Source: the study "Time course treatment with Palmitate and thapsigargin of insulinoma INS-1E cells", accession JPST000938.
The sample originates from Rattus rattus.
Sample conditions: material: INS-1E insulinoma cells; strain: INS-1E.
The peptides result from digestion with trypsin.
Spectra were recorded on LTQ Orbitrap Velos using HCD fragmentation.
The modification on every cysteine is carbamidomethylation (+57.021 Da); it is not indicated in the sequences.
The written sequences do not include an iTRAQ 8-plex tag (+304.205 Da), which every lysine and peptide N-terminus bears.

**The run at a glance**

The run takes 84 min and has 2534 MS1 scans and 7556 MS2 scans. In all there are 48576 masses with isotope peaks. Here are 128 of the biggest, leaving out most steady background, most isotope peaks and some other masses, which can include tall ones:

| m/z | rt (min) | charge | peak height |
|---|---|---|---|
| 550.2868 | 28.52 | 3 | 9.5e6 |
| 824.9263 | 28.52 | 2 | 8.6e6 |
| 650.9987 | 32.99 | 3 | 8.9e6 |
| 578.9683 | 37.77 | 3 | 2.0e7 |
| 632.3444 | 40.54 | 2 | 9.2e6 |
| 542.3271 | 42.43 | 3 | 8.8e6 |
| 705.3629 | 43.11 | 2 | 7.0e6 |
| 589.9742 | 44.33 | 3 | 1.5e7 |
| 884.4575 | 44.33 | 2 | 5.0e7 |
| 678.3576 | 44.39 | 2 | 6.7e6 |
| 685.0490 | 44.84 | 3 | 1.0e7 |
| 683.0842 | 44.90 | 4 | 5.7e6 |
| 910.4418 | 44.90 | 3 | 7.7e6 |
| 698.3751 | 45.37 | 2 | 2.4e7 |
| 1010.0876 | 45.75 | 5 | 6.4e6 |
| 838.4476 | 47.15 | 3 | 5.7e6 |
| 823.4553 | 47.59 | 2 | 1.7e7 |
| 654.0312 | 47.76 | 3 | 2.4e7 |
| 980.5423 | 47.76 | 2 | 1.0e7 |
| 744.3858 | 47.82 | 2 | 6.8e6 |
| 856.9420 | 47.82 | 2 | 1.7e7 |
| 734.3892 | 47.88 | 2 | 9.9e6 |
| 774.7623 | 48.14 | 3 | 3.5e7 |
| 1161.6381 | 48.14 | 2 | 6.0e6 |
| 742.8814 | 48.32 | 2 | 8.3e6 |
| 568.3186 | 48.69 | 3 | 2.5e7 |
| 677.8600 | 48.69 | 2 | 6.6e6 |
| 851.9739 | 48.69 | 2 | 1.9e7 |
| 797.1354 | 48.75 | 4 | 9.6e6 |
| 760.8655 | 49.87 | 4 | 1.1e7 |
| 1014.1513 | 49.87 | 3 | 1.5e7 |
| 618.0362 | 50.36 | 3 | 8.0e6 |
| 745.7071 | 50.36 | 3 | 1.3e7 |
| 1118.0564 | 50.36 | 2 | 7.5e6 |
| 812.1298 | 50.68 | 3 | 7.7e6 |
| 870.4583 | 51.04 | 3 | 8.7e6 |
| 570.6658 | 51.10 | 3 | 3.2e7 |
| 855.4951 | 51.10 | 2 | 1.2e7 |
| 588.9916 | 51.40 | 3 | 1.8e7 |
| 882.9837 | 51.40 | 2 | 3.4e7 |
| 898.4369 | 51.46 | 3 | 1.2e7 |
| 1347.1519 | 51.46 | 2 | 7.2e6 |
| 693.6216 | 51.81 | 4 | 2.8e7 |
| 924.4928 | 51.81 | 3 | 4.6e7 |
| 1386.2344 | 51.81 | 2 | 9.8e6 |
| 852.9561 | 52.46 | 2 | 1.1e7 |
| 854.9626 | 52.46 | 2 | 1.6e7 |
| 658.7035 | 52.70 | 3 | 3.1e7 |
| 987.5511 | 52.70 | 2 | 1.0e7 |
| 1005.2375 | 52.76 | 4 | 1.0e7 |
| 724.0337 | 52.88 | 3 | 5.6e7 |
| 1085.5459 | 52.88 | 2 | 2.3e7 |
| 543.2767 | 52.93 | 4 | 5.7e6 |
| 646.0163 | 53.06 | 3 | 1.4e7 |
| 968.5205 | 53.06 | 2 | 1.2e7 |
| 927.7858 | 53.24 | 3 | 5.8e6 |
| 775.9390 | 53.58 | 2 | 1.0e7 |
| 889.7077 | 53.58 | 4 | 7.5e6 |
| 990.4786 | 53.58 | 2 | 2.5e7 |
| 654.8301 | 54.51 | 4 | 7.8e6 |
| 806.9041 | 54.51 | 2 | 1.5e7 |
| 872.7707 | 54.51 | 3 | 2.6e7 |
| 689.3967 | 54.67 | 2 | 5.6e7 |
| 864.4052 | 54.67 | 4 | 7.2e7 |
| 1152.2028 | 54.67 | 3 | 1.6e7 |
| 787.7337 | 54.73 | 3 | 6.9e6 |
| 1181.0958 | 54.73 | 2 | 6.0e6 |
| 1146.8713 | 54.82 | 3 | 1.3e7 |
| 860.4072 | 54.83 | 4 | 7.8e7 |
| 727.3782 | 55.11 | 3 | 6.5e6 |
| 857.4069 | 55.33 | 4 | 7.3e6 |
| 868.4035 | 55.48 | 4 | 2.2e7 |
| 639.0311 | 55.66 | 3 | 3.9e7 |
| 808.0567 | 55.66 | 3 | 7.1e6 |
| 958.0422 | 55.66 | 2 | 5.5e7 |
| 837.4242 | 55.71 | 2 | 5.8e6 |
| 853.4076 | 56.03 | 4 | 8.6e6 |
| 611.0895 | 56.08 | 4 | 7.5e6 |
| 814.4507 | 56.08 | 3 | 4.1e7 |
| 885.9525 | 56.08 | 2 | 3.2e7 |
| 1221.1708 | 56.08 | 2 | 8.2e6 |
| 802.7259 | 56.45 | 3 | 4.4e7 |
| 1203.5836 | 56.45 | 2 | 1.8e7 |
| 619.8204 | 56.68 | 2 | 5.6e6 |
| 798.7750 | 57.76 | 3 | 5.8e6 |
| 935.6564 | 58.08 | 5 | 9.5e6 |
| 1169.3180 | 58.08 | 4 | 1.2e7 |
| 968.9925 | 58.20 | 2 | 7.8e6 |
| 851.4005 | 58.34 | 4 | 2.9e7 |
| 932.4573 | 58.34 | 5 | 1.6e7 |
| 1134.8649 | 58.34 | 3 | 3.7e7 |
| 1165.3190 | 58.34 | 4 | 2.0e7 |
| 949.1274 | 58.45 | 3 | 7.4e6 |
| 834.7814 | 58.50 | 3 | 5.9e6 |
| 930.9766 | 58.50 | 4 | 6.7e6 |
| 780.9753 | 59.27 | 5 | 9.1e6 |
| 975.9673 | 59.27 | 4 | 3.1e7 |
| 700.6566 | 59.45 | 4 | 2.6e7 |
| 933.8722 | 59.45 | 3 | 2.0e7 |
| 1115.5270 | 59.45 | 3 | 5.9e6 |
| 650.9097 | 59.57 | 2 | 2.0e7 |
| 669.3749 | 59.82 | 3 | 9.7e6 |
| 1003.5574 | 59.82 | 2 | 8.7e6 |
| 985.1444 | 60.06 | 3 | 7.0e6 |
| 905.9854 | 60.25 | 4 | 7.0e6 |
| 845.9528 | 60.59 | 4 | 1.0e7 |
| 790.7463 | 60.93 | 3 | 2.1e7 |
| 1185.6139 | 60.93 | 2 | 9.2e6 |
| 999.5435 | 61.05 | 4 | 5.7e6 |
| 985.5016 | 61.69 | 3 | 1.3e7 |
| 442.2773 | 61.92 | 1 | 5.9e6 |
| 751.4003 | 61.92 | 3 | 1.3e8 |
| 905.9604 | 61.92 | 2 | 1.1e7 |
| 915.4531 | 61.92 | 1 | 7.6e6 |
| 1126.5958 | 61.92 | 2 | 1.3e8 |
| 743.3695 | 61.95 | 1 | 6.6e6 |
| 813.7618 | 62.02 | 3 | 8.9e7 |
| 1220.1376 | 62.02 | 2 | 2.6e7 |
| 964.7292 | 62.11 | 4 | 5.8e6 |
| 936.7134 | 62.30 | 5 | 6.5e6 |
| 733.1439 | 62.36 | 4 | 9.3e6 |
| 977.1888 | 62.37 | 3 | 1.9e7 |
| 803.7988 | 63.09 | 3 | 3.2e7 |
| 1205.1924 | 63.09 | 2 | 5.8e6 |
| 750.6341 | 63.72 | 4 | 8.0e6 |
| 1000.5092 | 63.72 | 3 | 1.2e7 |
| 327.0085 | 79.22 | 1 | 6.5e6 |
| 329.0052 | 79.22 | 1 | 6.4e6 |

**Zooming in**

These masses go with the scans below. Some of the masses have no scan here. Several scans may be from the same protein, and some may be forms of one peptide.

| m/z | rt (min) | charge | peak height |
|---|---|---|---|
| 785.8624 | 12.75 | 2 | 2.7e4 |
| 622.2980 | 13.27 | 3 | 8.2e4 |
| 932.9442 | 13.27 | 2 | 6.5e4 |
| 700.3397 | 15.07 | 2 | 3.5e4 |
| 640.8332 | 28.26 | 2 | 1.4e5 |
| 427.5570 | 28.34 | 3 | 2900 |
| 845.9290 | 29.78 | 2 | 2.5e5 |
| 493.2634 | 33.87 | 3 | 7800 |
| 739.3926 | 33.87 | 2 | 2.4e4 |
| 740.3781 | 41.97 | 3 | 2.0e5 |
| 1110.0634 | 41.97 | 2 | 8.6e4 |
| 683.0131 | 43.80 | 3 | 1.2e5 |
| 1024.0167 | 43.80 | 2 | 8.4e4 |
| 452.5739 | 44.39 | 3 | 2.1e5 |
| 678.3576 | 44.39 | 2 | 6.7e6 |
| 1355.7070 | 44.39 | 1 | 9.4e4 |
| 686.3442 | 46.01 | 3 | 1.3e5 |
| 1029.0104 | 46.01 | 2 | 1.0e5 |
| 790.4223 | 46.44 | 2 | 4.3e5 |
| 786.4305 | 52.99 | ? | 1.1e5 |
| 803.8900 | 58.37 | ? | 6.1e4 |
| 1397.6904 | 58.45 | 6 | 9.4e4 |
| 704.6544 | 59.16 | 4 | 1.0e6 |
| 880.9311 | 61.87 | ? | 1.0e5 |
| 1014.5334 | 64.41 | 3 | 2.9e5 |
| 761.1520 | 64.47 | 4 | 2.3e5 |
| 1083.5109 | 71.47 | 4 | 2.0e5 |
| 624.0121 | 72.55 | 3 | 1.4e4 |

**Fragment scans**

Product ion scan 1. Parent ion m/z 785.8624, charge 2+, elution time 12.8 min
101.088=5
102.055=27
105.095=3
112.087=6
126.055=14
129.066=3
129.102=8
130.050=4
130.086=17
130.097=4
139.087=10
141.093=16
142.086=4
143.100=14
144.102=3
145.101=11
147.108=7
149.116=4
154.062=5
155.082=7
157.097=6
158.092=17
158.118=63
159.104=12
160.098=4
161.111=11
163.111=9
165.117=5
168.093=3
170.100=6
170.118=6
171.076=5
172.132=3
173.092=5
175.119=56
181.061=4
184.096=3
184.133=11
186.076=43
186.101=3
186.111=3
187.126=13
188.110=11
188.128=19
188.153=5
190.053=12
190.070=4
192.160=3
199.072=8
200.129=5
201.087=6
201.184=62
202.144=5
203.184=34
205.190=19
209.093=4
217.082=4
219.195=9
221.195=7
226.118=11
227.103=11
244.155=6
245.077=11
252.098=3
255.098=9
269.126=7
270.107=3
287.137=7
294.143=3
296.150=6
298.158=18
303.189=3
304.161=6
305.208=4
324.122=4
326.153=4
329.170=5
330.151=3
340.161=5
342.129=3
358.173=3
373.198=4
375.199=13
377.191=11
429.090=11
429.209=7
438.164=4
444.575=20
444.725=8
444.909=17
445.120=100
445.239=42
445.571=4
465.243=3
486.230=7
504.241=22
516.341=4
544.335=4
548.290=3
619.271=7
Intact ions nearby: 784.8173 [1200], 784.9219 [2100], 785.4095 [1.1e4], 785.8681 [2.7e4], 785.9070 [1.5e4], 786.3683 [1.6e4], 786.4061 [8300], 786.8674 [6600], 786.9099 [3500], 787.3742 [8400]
Proposed sequence: unidentified

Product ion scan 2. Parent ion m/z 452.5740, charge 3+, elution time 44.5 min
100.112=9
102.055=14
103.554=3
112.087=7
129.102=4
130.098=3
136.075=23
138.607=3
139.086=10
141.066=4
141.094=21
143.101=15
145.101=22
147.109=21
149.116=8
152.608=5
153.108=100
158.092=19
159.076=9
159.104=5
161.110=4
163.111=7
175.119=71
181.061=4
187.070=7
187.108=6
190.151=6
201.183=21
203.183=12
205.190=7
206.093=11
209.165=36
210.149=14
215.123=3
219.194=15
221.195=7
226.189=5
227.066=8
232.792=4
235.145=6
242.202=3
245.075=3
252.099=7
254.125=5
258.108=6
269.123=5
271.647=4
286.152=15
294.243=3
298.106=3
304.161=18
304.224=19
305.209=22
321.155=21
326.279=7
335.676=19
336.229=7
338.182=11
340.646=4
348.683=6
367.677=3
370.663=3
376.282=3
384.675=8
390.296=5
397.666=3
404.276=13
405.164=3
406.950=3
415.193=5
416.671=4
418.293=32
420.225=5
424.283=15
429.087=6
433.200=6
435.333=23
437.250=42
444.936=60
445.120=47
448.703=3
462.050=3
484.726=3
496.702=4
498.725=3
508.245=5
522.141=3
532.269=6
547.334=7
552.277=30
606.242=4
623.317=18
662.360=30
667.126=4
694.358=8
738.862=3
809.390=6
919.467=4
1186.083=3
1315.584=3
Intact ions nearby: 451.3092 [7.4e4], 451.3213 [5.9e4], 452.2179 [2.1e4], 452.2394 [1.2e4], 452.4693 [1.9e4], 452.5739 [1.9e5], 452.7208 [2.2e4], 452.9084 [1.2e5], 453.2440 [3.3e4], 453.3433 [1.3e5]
Proposed sequence: LEDAADVYR (0.99)
Source protein: N(alpha)-acetyltransferase 15, NatA auxiliary subunit (Naa15, D3ZD89, Rattus norvegicus)
Matched peaks:
immonium E 102.055
immonium R-NH3 112.087
immonium Y 136.075
y1-NH3 158.092
y1 175.119
internal-DAA 258.108
intact tag 305.209
y2-NH3 321.155
y2 338.182
a1 390.296
b1 418.293
y3-NH3 420.225
y3 437.250
b2 547.334
y4 552.277
y5 623.317
b3 662.360
y6 694.358
y7 809.390
b6 919.467

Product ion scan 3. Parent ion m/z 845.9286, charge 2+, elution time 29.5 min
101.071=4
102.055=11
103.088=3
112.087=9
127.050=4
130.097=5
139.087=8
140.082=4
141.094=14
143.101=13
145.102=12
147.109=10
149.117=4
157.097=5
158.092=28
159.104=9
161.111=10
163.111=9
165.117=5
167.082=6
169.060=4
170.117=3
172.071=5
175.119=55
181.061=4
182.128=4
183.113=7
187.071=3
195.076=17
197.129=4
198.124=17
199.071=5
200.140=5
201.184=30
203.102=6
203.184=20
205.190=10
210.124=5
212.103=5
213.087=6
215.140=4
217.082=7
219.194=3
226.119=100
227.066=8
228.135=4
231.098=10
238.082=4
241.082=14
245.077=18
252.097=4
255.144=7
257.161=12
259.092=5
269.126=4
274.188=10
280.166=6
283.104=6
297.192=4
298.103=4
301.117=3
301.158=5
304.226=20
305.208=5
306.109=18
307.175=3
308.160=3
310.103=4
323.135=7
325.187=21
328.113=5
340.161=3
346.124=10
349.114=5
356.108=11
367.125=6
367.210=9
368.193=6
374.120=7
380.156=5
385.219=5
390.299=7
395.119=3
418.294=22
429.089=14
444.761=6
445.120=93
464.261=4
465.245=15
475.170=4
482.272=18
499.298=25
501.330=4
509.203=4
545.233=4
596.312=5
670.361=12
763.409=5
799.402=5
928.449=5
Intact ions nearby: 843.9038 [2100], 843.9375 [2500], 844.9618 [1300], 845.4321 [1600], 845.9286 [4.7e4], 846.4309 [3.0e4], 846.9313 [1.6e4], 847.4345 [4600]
Proposed sequence: LTEDEEGNPQVR (0.99)
Source protein: Ac1164 (Pdhx, Q7TQ85, Rattus norvegicus)
Matched peaks:
immonium Q 101.071
immonium E 102.055
immonium R-NH3 112.087
y1-NH3 158.092
y1 175.119
y2-NH3 257.161
internal-GNP 269.126
y2 274.188
internal-EGN-H2O 283.104
internal-EGN 301.117
intact tag 305.208
internal-PQV 325.187
internal-TED-H2O 328.113
internal-NPQ 340.161
internal-TED 346.124
internal-EDE-H2O 356.108
internal-EDE 374.120
y3-NH3 385.219
a1 390.299
b1 418.294
internal-TEDE 475.170
y4-NH3 482.272
y4 499.298
b2-H2O 501.330
y5-NH3 596.312
y6 670.361
b4 763.409
y7 799.402
y8 928.449

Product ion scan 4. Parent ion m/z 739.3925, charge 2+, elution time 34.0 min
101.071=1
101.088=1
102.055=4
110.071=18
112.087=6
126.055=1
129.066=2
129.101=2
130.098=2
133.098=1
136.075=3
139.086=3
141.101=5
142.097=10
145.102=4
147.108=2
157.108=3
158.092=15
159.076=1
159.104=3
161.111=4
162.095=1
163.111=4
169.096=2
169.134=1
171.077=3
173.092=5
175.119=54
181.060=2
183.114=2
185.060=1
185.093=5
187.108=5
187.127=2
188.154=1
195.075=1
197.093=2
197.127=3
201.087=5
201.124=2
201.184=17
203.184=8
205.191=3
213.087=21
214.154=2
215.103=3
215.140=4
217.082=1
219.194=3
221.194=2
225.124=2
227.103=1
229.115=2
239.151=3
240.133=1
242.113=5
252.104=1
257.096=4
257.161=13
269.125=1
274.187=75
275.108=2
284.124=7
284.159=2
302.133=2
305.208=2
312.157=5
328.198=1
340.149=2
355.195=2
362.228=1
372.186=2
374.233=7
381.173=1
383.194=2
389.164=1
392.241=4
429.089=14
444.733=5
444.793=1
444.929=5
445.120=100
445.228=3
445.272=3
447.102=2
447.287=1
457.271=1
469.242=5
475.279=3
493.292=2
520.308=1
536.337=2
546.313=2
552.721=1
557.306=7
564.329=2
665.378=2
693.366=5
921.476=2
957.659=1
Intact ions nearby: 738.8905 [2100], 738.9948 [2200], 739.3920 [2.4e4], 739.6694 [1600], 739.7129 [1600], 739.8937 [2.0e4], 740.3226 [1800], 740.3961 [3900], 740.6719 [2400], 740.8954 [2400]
Proposed sequence: STAEIDAPDVR (0.99)
Source protein: Dishevelled-binding antagonist of beta-catenin 3 (Dact3, M0R4J7, Rattus norvegicus)
Matched peaks:
immonium E 102.055
immonium R-NH3 112.087
y1-H2O 157.108
y1-NH3 158.092
y1 175.119
y2-NH3 257.161
y2 274.187
internal-DAP 284.124
internal-TAE 302.133
intact tag 305.208
internal-PDV 312.157
y3-NH3 372.186
internal-APDV 383.194
b1 392.241
y4-NH3 469.242
b2-H2O 475.279
b2 493.292
a3 536.337
b3-H2O 546.313
y5 557.306
b3 564.329
a4 665.378
b4 693.366
b6 921.476

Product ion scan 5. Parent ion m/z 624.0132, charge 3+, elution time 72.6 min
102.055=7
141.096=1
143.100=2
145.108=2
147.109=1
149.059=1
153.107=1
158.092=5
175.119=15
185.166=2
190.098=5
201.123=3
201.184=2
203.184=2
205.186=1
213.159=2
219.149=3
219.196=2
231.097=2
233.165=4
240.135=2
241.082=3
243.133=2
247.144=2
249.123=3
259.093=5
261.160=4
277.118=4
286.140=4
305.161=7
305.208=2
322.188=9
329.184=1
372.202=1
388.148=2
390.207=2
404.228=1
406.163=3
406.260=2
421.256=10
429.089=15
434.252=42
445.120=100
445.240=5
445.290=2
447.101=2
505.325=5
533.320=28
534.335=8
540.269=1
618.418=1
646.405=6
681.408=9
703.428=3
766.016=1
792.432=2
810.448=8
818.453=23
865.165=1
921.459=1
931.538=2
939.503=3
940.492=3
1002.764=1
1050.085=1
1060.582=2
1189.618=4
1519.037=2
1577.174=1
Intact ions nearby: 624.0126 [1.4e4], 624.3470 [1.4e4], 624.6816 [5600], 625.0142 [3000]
Proposed sequence: EVLGDLEEFLVFR (0.99)
Source protein: Phospholipid-transporting ATPase ABCA3 (Abca3, A0A0G2K1Q8, Rattus norvegicus)
Matched peaks:
immonium E 102.055
y1-NH3 158.092
y1 175.119
internal-VL-CO 185.166
internal-VL 213.159
internal-VF-CO 219.149
internal-EE-CO 231.097
internal-FL-CO 233.165
internal-EE-H2O 241.082
internal-LE 243.133
internal-VF 247.144
internal-EF-CO 249.123
internal-EE 259.093
internal-FL 261.160
internal-EF 277.118
internal-LGD 286.140
y2-NH3 305.161
intact tag 305.208
y2 322.188
internal-EEF-H2O 388.148
internal-EFL 390.207
y3-NH3 404.228
internal-EEF 406.163
a1 406.260
y3 421.256
b1 434.252
a2 505.325
b2 533.320
y4 534.335
a3 618.418
b3 646.405
y5 681.408
b4 703.428
y6-H2O 792.432
y6 810.448
b5 818.453
b6 931.538
y7 939.503
y7 iso1 940.492
b7 1060.582
b8 1189.618

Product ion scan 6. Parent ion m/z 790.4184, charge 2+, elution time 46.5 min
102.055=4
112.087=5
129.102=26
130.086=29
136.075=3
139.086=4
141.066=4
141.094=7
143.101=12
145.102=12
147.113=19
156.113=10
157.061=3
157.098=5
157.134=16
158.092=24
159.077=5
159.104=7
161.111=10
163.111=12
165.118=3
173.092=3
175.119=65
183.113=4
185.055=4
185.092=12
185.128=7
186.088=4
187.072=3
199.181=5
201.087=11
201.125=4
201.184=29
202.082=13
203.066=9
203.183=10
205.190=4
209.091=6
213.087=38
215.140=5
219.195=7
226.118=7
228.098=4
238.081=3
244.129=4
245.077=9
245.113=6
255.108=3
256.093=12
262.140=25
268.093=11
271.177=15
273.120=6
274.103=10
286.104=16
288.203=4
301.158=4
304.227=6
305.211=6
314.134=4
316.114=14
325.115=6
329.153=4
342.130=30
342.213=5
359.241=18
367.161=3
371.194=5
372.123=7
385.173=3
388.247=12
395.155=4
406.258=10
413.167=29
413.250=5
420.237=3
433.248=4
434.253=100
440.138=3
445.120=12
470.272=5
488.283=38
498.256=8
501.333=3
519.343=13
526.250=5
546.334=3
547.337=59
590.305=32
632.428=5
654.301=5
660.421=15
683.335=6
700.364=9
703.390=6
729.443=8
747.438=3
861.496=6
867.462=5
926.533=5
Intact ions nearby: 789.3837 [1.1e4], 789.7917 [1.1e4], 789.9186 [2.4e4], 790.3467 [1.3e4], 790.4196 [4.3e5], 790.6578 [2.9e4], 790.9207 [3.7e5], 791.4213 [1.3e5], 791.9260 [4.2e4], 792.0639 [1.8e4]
Proposed sequence: M[+15.9949]SDLIPDEALR (0.99)
Source protein: E3 SUMO-protein ligase NSE2 (Nsmce2, Q4V8A0, Rattus norvegicus)
Matched peaks:
immonium E 102.055
immonium R-NH3 112.087
y1-NH3 158.092
y1 175.119
y2-NH3 271.177
y2 288.203
intact tag 305.211
y3-NH3 342.213
y3 359.241
y4-H2O 470.272
y4 488.283
b3-CH4SO 590.305
b3 654.301
y6-NH3 683.335
y6 700.364
b4-CH4SO 703.390
y8 926.533

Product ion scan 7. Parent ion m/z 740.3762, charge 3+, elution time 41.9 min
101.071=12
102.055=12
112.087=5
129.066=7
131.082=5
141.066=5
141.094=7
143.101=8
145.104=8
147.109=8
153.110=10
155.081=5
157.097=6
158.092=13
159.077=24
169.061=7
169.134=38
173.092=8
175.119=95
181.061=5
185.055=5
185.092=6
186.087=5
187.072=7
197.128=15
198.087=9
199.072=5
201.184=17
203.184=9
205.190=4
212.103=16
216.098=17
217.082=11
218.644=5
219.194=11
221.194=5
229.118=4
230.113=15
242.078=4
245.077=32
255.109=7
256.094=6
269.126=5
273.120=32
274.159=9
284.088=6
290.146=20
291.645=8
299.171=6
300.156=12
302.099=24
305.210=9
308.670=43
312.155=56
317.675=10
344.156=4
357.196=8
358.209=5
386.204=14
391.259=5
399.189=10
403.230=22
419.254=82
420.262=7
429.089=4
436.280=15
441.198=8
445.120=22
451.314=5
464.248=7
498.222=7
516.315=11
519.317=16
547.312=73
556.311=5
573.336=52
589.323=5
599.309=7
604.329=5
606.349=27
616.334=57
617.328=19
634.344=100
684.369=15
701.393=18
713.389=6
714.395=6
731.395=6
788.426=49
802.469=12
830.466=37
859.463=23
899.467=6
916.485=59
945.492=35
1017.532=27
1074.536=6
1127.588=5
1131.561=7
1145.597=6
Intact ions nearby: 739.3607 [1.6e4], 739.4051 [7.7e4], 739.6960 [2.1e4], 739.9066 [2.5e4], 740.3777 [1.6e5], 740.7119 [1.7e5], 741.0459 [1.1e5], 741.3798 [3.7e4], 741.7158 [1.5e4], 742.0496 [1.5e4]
Proposed sequence: NQSPVDEGATGASQGLLDR (0.99)
Source protein: Syndecan-1 (Sdc1, P26260, Rattus norvegicus)
Matched peaks:
immonium Q 101.071
immonium E 102.055
immonium R-NH3 112.087
internal-GA 129.066
internal-TG-CO 131.082
internal-TG-H2O 141.066
internal-AT-H2O 155.081
internal-SP-CO 157.097
y1-NH3 158.092
internal-TG 159.077
internal-EG-H2O 169.061
internal-PV-CO 169.134
internal-AT 173.092
y1 175.119
internal-SP 185.092
internal-QG 186.087
internal-EG 187.072
internal-PV 197.128
internal-QS-H2O 198.087
internal-GAT-H2O 212.103
internal-QS 216.098
internal-DE-CO 217.082
internal-LD 229.118
internal-GAT 230.113
internal-DE 245.077
y2-NH3 273.120
internal-DEG-H2O 284.088
y2 290.146
internal-QGL 299.171
internal-DEG 302.099
intact tag 305.210
internal-PVD 312.155
internal-GASQ 344.156
y3-NH3 386.204
a1 391.259
internal-SPVD 399.189
y3 403.230
b1 419.254
b1 iso1 420.262
internal-PVDE 441.198
internal-PVDEG 498.222
y4 516.315
a2 519.317
b2 547.312
y5-NH3 556.311
y5 573.336
a3 606.349
b3-H2O 616.334
b3-H2O iso1 617.328
b3 634.344
y6-NH3 684.369
y6 701.393
b4-H2O 713.389
b4 731.395
y7 788.426
a5 802.469
b5 830.466
y8 859.463
y9-NH3 899.467
y9 916.485
b6 945.492
y10 1017.532
b7 1074.536
y12-H2O 1127.588
b8 1131.561
y12 1145.597

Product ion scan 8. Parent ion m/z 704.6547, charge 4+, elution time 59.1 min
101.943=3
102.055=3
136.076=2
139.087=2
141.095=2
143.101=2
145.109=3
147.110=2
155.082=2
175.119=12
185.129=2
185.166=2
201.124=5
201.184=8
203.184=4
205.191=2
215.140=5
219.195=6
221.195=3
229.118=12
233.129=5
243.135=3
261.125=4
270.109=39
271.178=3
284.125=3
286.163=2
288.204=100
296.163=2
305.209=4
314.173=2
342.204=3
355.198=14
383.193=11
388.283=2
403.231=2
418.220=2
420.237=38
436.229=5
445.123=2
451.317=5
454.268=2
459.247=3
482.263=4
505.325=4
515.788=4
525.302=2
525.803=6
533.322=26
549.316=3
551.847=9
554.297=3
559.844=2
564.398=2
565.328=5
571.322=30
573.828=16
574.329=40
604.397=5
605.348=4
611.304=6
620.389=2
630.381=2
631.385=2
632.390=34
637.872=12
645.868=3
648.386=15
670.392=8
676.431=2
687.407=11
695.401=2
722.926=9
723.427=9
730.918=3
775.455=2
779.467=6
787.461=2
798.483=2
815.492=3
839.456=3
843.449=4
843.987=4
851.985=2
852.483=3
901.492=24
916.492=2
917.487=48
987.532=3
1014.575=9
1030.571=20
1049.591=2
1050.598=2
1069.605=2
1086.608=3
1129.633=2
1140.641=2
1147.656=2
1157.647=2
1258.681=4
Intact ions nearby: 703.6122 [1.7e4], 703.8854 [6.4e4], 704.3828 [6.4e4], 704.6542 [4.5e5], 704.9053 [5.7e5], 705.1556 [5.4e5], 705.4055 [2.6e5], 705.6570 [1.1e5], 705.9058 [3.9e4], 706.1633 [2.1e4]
Proposed sequence: DIVP[+15.9949]GDIVEIAVGDKVPADIR (0.70)
Source protein: Sarcoplasmic/endoplasmic reticulum calcium ATPase 2 (Atp2a2, P11507, Rattus norvegicus), if the peptide is right
Matched peaks:
immonium E 102.055
y1 175.119
internal-IA 185.129
internal-DI-CO 201.124
internal-EI-CO 215.140
internal-DI 229.118
internal-EI 243.135
y2-NH3 271.178
internal-PAD 284.125
y5^2 286.163
y2 288.204
internal-EIA-H2O 296.163
intact tag 305.209
internal-EIA 314.173
internal-IVE 342.204
internal-VPAD 383.193
y3 403.231
b1 420.237
a2 505.325
b2 533.322
y7^2 551.847
y5-NH3 554.297
y5 571.322
a3 604.397
internal-GDK 605.348
b3 632.390
y9^2 637.872
y6 670.392
y10^2 687.407
y11^2 722.926
y11^2 iso1 723.427
y12^2 779.467
y13^2 843.987
b6 917.487
b7 1030.571
b8 1129.633
b9 1258.681

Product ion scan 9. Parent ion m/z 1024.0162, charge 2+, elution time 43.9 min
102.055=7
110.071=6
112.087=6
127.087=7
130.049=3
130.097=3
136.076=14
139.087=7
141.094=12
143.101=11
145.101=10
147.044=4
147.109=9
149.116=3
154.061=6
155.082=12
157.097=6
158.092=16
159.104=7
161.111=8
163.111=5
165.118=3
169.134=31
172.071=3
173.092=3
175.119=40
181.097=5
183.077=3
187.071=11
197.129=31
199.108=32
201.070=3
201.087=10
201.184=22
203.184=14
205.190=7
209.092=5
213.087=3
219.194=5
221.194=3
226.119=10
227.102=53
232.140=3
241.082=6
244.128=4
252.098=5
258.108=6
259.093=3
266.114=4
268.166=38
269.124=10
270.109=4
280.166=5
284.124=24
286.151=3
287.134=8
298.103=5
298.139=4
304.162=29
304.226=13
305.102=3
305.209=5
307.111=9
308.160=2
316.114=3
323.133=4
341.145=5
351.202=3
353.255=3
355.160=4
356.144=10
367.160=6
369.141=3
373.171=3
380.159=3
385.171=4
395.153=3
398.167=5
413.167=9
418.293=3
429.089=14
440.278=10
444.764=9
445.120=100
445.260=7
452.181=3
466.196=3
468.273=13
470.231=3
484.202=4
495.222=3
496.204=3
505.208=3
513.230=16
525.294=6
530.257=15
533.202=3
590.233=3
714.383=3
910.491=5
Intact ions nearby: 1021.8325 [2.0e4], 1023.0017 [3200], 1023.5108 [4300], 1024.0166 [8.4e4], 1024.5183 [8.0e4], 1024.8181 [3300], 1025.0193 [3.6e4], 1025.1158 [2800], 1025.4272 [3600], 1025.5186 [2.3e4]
Proposed sequence: YGPEGEAEPVAIPEER (0.90)
Source protein: DNA polymerase subunit gamma-1 (Polg, Q9QYV8, Rattus norvegicus)
Matched peaks:
immonium E 102.055
immonium R-NH3 112.087
immonium Y 136.076
y1-NH3 158.092
y1 175.119
y2-H2O 286.151
y2-NH3 287.134
y2 304.162
intact tag 305.209
a1 440.278
b1 468.273
y4-NH3 513.230
b2 525.294
y4 530.257
y6 714.383
y8 910.491

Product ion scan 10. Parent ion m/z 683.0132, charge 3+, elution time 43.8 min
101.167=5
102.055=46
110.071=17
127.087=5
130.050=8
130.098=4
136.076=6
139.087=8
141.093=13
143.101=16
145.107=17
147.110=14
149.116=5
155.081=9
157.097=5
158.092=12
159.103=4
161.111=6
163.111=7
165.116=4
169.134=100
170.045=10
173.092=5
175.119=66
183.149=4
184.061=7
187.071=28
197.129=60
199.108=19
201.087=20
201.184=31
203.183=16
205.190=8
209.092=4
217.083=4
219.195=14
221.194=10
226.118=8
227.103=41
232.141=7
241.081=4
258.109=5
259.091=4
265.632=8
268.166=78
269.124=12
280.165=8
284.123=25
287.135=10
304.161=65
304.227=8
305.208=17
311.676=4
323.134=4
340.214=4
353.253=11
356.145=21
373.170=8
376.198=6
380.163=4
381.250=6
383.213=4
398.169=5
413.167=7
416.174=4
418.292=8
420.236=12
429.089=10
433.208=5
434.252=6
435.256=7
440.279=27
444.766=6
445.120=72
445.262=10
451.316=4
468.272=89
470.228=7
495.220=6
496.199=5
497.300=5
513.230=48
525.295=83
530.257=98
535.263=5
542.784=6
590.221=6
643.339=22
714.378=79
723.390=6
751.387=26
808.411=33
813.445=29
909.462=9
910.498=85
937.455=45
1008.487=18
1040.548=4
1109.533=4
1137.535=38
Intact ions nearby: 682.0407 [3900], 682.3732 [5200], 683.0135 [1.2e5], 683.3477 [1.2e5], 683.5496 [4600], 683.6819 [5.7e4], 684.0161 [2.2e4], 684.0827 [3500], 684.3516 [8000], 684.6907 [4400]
The same neutral mass as scan 9, at another charge and at about the same time. Recurring here: scan 9's b1, b2, y1, y2, y4, y6 and y8.
Proposed sequence: YGPEGEAEPVAIPEER (0.99)
Source protein: DNA polymerase subunit gamma-1 (Polg, Q9QYV8, Rattus norvegicus)
Matched peaks:
immonium E 102.055
internal-GP-CO 127.087
immonium Y 136.076
internal-GP 155.081
y1-NH3 158.092
internal-PV-CO 169.134
internal-EA-CO 173.092
y1 175.119
internal-EG 187.071
internal-PV 197.129
internal-PE-CO 199.108
internal-EA 201.087
internal-PE-H2O 209.092
internal-PE 227.103
internal-EE-H2O 241.081
internal-GEA 258.109
internal-EE 259.091
y4^2 265.632
internal-PVA 268.166
internal-GPE 284.123
y2-NH3 287.135
y2 304.161
intact tag 305.208
internal-PEE 356.145
internal-PVAI 381.250
internal-PEGE 413.167
y3-NH3 416.174
y3 433.208
a1 440.279
b1 468.272
a2 497.300
y4-NH3 513.230
b2 525.295
y4 530.257
y5 643.339
y6 714.378
a4 723.390
b4 751.387
b5 808.411
y7 813.445
a6 909.462
y8 910.498
b6 937.455
b7 1008.487
a8 1109.533
b8 1137.535

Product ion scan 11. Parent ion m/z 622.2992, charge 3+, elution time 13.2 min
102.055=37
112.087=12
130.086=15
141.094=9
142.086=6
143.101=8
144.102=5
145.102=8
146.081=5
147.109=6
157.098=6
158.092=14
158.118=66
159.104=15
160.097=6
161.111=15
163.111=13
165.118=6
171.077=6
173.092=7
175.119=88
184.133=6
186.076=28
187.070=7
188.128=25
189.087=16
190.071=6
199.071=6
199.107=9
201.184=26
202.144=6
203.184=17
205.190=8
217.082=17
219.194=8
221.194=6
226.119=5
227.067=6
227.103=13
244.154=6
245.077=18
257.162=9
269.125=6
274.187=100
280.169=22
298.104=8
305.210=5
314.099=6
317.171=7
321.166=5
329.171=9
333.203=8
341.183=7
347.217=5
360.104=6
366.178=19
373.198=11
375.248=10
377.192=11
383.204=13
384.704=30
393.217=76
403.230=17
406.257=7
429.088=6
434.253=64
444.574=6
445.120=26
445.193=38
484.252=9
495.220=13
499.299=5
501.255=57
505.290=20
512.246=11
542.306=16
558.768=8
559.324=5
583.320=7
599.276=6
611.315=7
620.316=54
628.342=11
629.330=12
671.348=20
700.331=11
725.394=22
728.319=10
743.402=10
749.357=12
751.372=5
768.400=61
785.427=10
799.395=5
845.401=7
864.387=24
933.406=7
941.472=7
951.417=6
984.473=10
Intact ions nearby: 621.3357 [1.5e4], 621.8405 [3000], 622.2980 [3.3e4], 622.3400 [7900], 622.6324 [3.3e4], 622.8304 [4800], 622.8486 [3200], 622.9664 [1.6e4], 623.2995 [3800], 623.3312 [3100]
Proposed sequence: EADEDSEPEREVR (0.99)
Source protein: Ubiquitin carboxyl-terminal hydrolase 39 (Usp39, A6IAA2, Rattus norvegicus)
Matched peaks:
immonium E 102.055
immonium R-NH3 112.087
y1-NH3 158.092
y1 175.119
internal-AD 187.070
internal-SE-CO 189.087
internal-SE-H2O 199.071
internal-EP-CO 199.107
internal-SE 217.082
internal-DE-H2O 227.067
internal-EP 227.103
internal-DE 245.077
y2-NH3 257.162
y2 274.187
y4^2 280.169
intact tag 305.210
internal-DED 360.104
internal-PER 383.204
y6-NH3^2 384.704
y6^2 393.217
y3 403.230
a1 406.257
b1 434.253
y8^2 501.255
b2 505.290
internal-EPER 512.246
y4-NH3 542.306
y9^2 558.768
internal-PEREV 611.315
b3 620.316
y5-NH3 671.348
b4 749.357
y6-NH3 768.400
y6 785.427
b5 864.387
b6-H2O 933.406
b6 951.417
y8-NH3 984.473

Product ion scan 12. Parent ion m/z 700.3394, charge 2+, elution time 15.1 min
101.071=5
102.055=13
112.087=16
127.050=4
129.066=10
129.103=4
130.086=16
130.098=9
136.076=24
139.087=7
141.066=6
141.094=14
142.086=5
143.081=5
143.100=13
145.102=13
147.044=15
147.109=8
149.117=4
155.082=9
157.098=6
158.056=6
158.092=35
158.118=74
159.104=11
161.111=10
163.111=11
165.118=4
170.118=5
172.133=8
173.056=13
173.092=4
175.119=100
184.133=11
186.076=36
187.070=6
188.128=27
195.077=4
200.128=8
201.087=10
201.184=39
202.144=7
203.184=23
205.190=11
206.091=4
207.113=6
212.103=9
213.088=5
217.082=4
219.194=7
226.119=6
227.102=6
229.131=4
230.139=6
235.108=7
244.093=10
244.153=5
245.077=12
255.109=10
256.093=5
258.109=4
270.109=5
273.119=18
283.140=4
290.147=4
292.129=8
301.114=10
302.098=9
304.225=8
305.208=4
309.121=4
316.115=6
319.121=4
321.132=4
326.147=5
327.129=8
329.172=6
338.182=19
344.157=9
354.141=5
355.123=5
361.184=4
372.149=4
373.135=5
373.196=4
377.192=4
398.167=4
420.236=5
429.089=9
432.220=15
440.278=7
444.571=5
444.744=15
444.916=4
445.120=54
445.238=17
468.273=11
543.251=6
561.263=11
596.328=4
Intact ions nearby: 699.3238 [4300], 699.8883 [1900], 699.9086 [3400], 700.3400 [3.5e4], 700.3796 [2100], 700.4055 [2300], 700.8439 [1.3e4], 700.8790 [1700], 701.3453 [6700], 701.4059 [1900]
Proposed sequence: YAGAGDEAADR (0.99)
Source protein: DiGeorge syndrome critical region gene 6 (Dgcr6, A0A8I6AQQ6, Rattus norvegicus)
Matched peaks:
immonium E 102.055
immonium R-NH3 112.087
immonium Y 136.076
y1-NH3 158.092
y1 175.119
internal-AGD 244.093
internal-AAD 258.109
y2-NH3 273.119
y2 290.147
internal-GAGD 301.114
internal-GDE 302.098
intact tag 305.208
internal-DEA 316.115
y3-NH3 344.157
y3 361.184
internal-AGDE 373.135
y4 432.220
a1 440.278
b1 468.273
y5-H2O 543.251
y5 561.263
b3 596.328

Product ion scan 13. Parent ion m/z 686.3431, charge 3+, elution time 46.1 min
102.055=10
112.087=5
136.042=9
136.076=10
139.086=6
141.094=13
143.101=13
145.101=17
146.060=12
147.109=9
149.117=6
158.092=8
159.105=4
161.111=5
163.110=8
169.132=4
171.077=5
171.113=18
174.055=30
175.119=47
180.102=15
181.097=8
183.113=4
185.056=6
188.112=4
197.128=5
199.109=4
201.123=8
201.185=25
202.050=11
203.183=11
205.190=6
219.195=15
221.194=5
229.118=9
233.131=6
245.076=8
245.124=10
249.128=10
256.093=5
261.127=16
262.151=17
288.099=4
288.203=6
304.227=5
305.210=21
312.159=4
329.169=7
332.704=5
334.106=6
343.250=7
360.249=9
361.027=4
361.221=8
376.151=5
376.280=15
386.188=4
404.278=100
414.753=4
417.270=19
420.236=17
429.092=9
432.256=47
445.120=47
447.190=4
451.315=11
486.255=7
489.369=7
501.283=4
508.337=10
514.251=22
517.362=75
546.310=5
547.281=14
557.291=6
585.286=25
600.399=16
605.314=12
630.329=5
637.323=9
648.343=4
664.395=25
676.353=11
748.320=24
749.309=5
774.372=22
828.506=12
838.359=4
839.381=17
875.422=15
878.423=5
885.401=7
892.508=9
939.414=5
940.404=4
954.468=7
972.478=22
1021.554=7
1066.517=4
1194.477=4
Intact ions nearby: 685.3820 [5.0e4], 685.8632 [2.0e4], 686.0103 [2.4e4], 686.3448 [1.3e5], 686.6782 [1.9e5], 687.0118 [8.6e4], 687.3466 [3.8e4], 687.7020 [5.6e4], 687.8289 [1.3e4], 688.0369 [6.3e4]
Proposed sequence: VLM[+15.9949]LDEPTSGM[+15.9949]DAVSR (0.99)
Source protein: Phospholipid-transporting ATPase ABCA3 (Abca3, A0A0G2K1Q8, Rattus norvegicus)
Matched peaks:
immonium E 102.055
immonium R-NH3 112.087
y1-NH3 158.092
y1 175.119
y2-NH3 245.124
y2 262.151
intact tag 305.210
internal-M[+15.9949]DA 334.106
y3 361.221
internal-M[+15.9949]LD 376.151
a1 376.280
b1 404.278
y4 432.256
a2 489.369
b2 517.362
y5 547.281
b3-CH4SO 600.399
b3 664.395
y8-CH4SO 774.372
b5-CH4SO 828.506
y8 838.359
y9-CH4SO 875.422
b5 892.508
y9 939.414
y9 iso1 940.404
y10-CH4SO 972.478
b6 1021.554

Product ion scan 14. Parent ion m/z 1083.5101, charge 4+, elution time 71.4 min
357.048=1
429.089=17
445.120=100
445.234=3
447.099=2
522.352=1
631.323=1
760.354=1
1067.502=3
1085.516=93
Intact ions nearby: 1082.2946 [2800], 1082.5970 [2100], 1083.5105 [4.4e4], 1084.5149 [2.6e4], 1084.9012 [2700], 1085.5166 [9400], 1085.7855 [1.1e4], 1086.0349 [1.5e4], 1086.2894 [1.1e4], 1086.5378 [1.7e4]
Proposed sequence: unknown

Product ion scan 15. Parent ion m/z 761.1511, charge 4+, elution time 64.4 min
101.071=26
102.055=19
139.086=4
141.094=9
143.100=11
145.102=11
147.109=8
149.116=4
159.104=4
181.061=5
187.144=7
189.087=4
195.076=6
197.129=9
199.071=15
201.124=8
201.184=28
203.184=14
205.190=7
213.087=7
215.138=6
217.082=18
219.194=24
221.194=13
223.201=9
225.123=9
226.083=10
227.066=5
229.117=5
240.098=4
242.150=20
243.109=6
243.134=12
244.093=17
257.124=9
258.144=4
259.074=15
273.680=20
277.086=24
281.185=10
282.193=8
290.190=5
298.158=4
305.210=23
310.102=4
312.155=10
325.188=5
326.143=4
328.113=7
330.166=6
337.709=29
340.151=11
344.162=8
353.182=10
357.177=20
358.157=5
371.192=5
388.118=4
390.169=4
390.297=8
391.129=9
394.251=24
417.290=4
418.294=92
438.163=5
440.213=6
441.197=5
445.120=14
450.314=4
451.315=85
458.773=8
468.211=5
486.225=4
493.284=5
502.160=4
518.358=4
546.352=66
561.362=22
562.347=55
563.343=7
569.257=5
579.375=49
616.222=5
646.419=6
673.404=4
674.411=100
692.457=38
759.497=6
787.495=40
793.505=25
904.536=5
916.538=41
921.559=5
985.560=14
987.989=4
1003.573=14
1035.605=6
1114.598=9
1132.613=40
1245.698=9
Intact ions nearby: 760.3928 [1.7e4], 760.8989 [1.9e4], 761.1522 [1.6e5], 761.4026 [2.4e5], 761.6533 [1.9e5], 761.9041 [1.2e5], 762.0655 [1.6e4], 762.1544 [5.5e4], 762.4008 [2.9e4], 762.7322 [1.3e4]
Proposed sequence: IQQLESELQDLEM[+15.9949]ENQTLQK (0.99)
Source protein: Coiled coil domain containing 88A (Ccdc88a, A0ABK0LW68, Rattus norvegicus)
Matched peaks:
immonium Q 101.071
immonium E 102.055
internal-TL-CO 187.144
internal-ES-CO 189.087
internal-TL-H2O 197.129
internal-ES-H2O 199.071
internal-DL-CO 201.124
internal-TL 215.138
internal-ES 217.082
internal-LE-H2O 225.123
internal-DL 229.117
internal-QL 242.150
internal-NQ 243.109
internal-LE 243.134
internal-QD 244.093
internal-QQ 257.124
internal-EM[+15.9949]-H2O 259.074
internal-EM[+15.9949] 277.086
y2^2 290.190
intact tag 305.210
internal-LES-H2O 312.155
internal-LES 330.166
internal-DLE-H2O 340.151
internal-QLE-H2O 353.182
internal-LQD 357.177
internal-DLE 358.157
internal-QLE 371.192
internal-LEM[+15.9949] 390.169
a1 390.297
internal-M[+15.9949]EN 391.129
b1 418.294
y1 451.315
a2 518.358
b2 546.352
y2-H2O 561.362
y2-NH3 562.347
y2-NH3 iso1 563.343
y2 579.375
a3 646.419
b3 674.411
y3 692.457
a4 759.497
b4 787.495
y4 793.505
y5-NH3 904.536
b5 916.538
y5 921.559
b6-H2O 985.560
b6 1003.573
y6 1035.605
b7-H2O 1114.598
b7 1132.613
b8 1245.698

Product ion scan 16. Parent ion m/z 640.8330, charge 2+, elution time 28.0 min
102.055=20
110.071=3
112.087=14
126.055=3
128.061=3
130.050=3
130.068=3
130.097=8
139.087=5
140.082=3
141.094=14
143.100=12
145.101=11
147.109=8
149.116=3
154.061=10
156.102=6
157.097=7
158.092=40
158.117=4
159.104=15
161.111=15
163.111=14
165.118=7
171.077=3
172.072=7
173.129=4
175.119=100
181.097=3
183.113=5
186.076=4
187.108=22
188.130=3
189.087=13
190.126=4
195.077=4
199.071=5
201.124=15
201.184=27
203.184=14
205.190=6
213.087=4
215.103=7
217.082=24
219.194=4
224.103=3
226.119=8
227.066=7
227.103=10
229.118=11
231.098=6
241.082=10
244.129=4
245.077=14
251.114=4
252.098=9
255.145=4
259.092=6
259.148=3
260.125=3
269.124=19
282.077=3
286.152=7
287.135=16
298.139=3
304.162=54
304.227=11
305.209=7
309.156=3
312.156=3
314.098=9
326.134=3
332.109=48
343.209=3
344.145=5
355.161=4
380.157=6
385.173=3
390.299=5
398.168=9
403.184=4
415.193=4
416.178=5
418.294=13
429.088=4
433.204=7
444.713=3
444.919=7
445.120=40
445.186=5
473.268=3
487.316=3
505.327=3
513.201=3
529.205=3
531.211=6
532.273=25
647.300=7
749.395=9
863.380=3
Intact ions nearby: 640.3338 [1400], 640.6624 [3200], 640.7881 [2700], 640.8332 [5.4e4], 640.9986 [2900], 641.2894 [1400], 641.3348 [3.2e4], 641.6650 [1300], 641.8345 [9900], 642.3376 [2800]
Proposed sequence: ISEDVEER (0.99)
Source protein: a variant or close relative of Nuclear factor NF-kappa-B p100 subunit (Nfkb2, A0A8I6G6F3, Rattus norvegicus)
Matched peaks:
immonium E 102.055
immonium R-NH3 112.087
y1-NH3 158.092
y1 175.119
y2-H2O 286.152
y2-NH3 287.135
y2 304.162
intact tag 305.209
internal-SED-H2O 314.098
internal-EDV-H2O 326.134
internal-SED 332.109
internal-EDV 344.145
a1 390.299
y3-H2O 415.193
y3-NH3 416.178
b1 418.294
y3 433.204
b2-H2O 487.316
b2 505.327
y4 532.273
y5 647.300
b4 749.395
y7 863.380

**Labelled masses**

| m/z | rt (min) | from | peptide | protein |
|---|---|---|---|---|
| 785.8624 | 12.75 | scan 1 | unknown | - |
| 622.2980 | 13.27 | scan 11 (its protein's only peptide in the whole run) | EADEDSEPEREVR | Usp39 (rests on one peptide) |
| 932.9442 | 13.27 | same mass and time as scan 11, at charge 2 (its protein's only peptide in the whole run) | EADEDSEPEREVR | Usp39 (rests on one peptide) |
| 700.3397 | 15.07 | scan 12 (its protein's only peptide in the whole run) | YAGAGDEAADR | Dgcr6 (rests on one peptide) |
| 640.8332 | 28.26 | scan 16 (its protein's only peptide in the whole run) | ISEDVEER | a variant or close relative of Nfkb2 (rests on one peptide) |
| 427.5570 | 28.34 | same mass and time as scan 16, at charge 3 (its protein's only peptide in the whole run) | ISEDVEER | a variant or close relative of Nfkb2 (rests on one peptide) |
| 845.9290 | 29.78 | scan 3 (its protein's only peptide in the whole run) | LTEDEEGNPQVR | Pdhx (rests on one peptide) |
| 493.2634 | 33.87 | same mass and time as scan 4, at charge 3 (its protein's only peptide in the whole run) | STAEIDAPDVR | Dact3 (rests on one peptide) |
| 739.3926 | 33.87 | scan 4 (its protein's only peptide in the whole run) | STAEIDAPDVR | Dact3 (rests on one peptide) |
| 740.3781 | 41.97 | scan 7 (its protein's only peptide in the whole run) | NQSPVDEGATGASQGLLDR | Sdc1 (rests on one peptide) |
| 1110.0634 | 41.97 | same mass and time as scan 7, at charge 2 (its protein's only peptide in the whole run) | NQSPVDEGATGASQGLLDR | Sdc1 (rests on one peptide) |
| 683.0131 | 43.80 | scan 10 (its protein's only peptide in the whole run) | YGPEGEAEPVAIPEER | Polg (rests on one peptide) |
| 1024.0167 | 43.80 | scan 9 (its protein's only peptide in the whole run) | YGPEGEAEPVAIPEER | Polg (rests on one peptide) |
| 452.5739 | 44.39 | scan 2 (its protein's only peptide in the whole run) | LEDAADVYR | Naa15 (rests on one peptide) |
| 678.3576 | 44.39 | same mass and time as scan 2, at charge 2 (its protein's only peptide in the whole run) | LEDAADVYR | Naa15 (rests on one peptide) |
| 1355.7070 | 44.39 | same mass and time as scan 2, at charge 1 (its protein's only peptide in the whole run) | LEDAADVYR | Naa15 (rests on one peptide) |
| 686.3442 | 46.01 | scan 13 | VLM[+15.9949]LDEPTSGM[+15.9949]DAVSR | Abca3 |
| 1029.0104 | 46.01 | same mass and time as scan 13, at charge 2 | VLM[+15.9949]LDEPTSGM[+15.9949]DAVSR | Abca3 |
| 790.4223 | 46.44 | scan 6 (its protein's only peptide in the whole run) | M[+15.9949]SDLIPDEALR | Nsmce2 (rests on one peptide) |
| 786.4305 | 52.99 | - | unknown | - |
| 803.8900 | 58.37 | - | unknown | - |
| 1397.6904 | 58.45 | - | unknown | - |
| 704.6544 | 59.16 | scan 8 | DIVP[+15.9949]GDIVEIAVGDKVPADIR (uncertain) | Atp2a2, if the peptide is right |
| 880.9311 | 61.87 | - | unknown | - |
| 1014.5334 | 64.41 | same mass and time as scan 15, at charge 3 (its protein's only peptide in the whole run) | IQQLESELQDLEM[+15.9949]ENQTLQK | Ccdc88a (rests on one peptide) |
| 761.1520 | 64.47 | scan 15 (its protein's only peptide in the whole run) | IQQLESELQDLEM[+15.9949]ENQTLQK | Ccdc88a (rests on one peptide) |
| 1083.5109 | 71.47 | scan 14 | unknown | - |
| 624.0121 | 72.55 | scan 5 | EVLGDLEEFLVFR | Abca3 |

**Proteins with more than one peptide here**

- Scans 5 and 13: 2 peptides of Phospholipid-transporting ATPase ABCA3 (Abca3, A0A0G2K1Q8, Rattus norvegicus). These scans cover residues 685-700 and 999-1011 of its 1704 residues.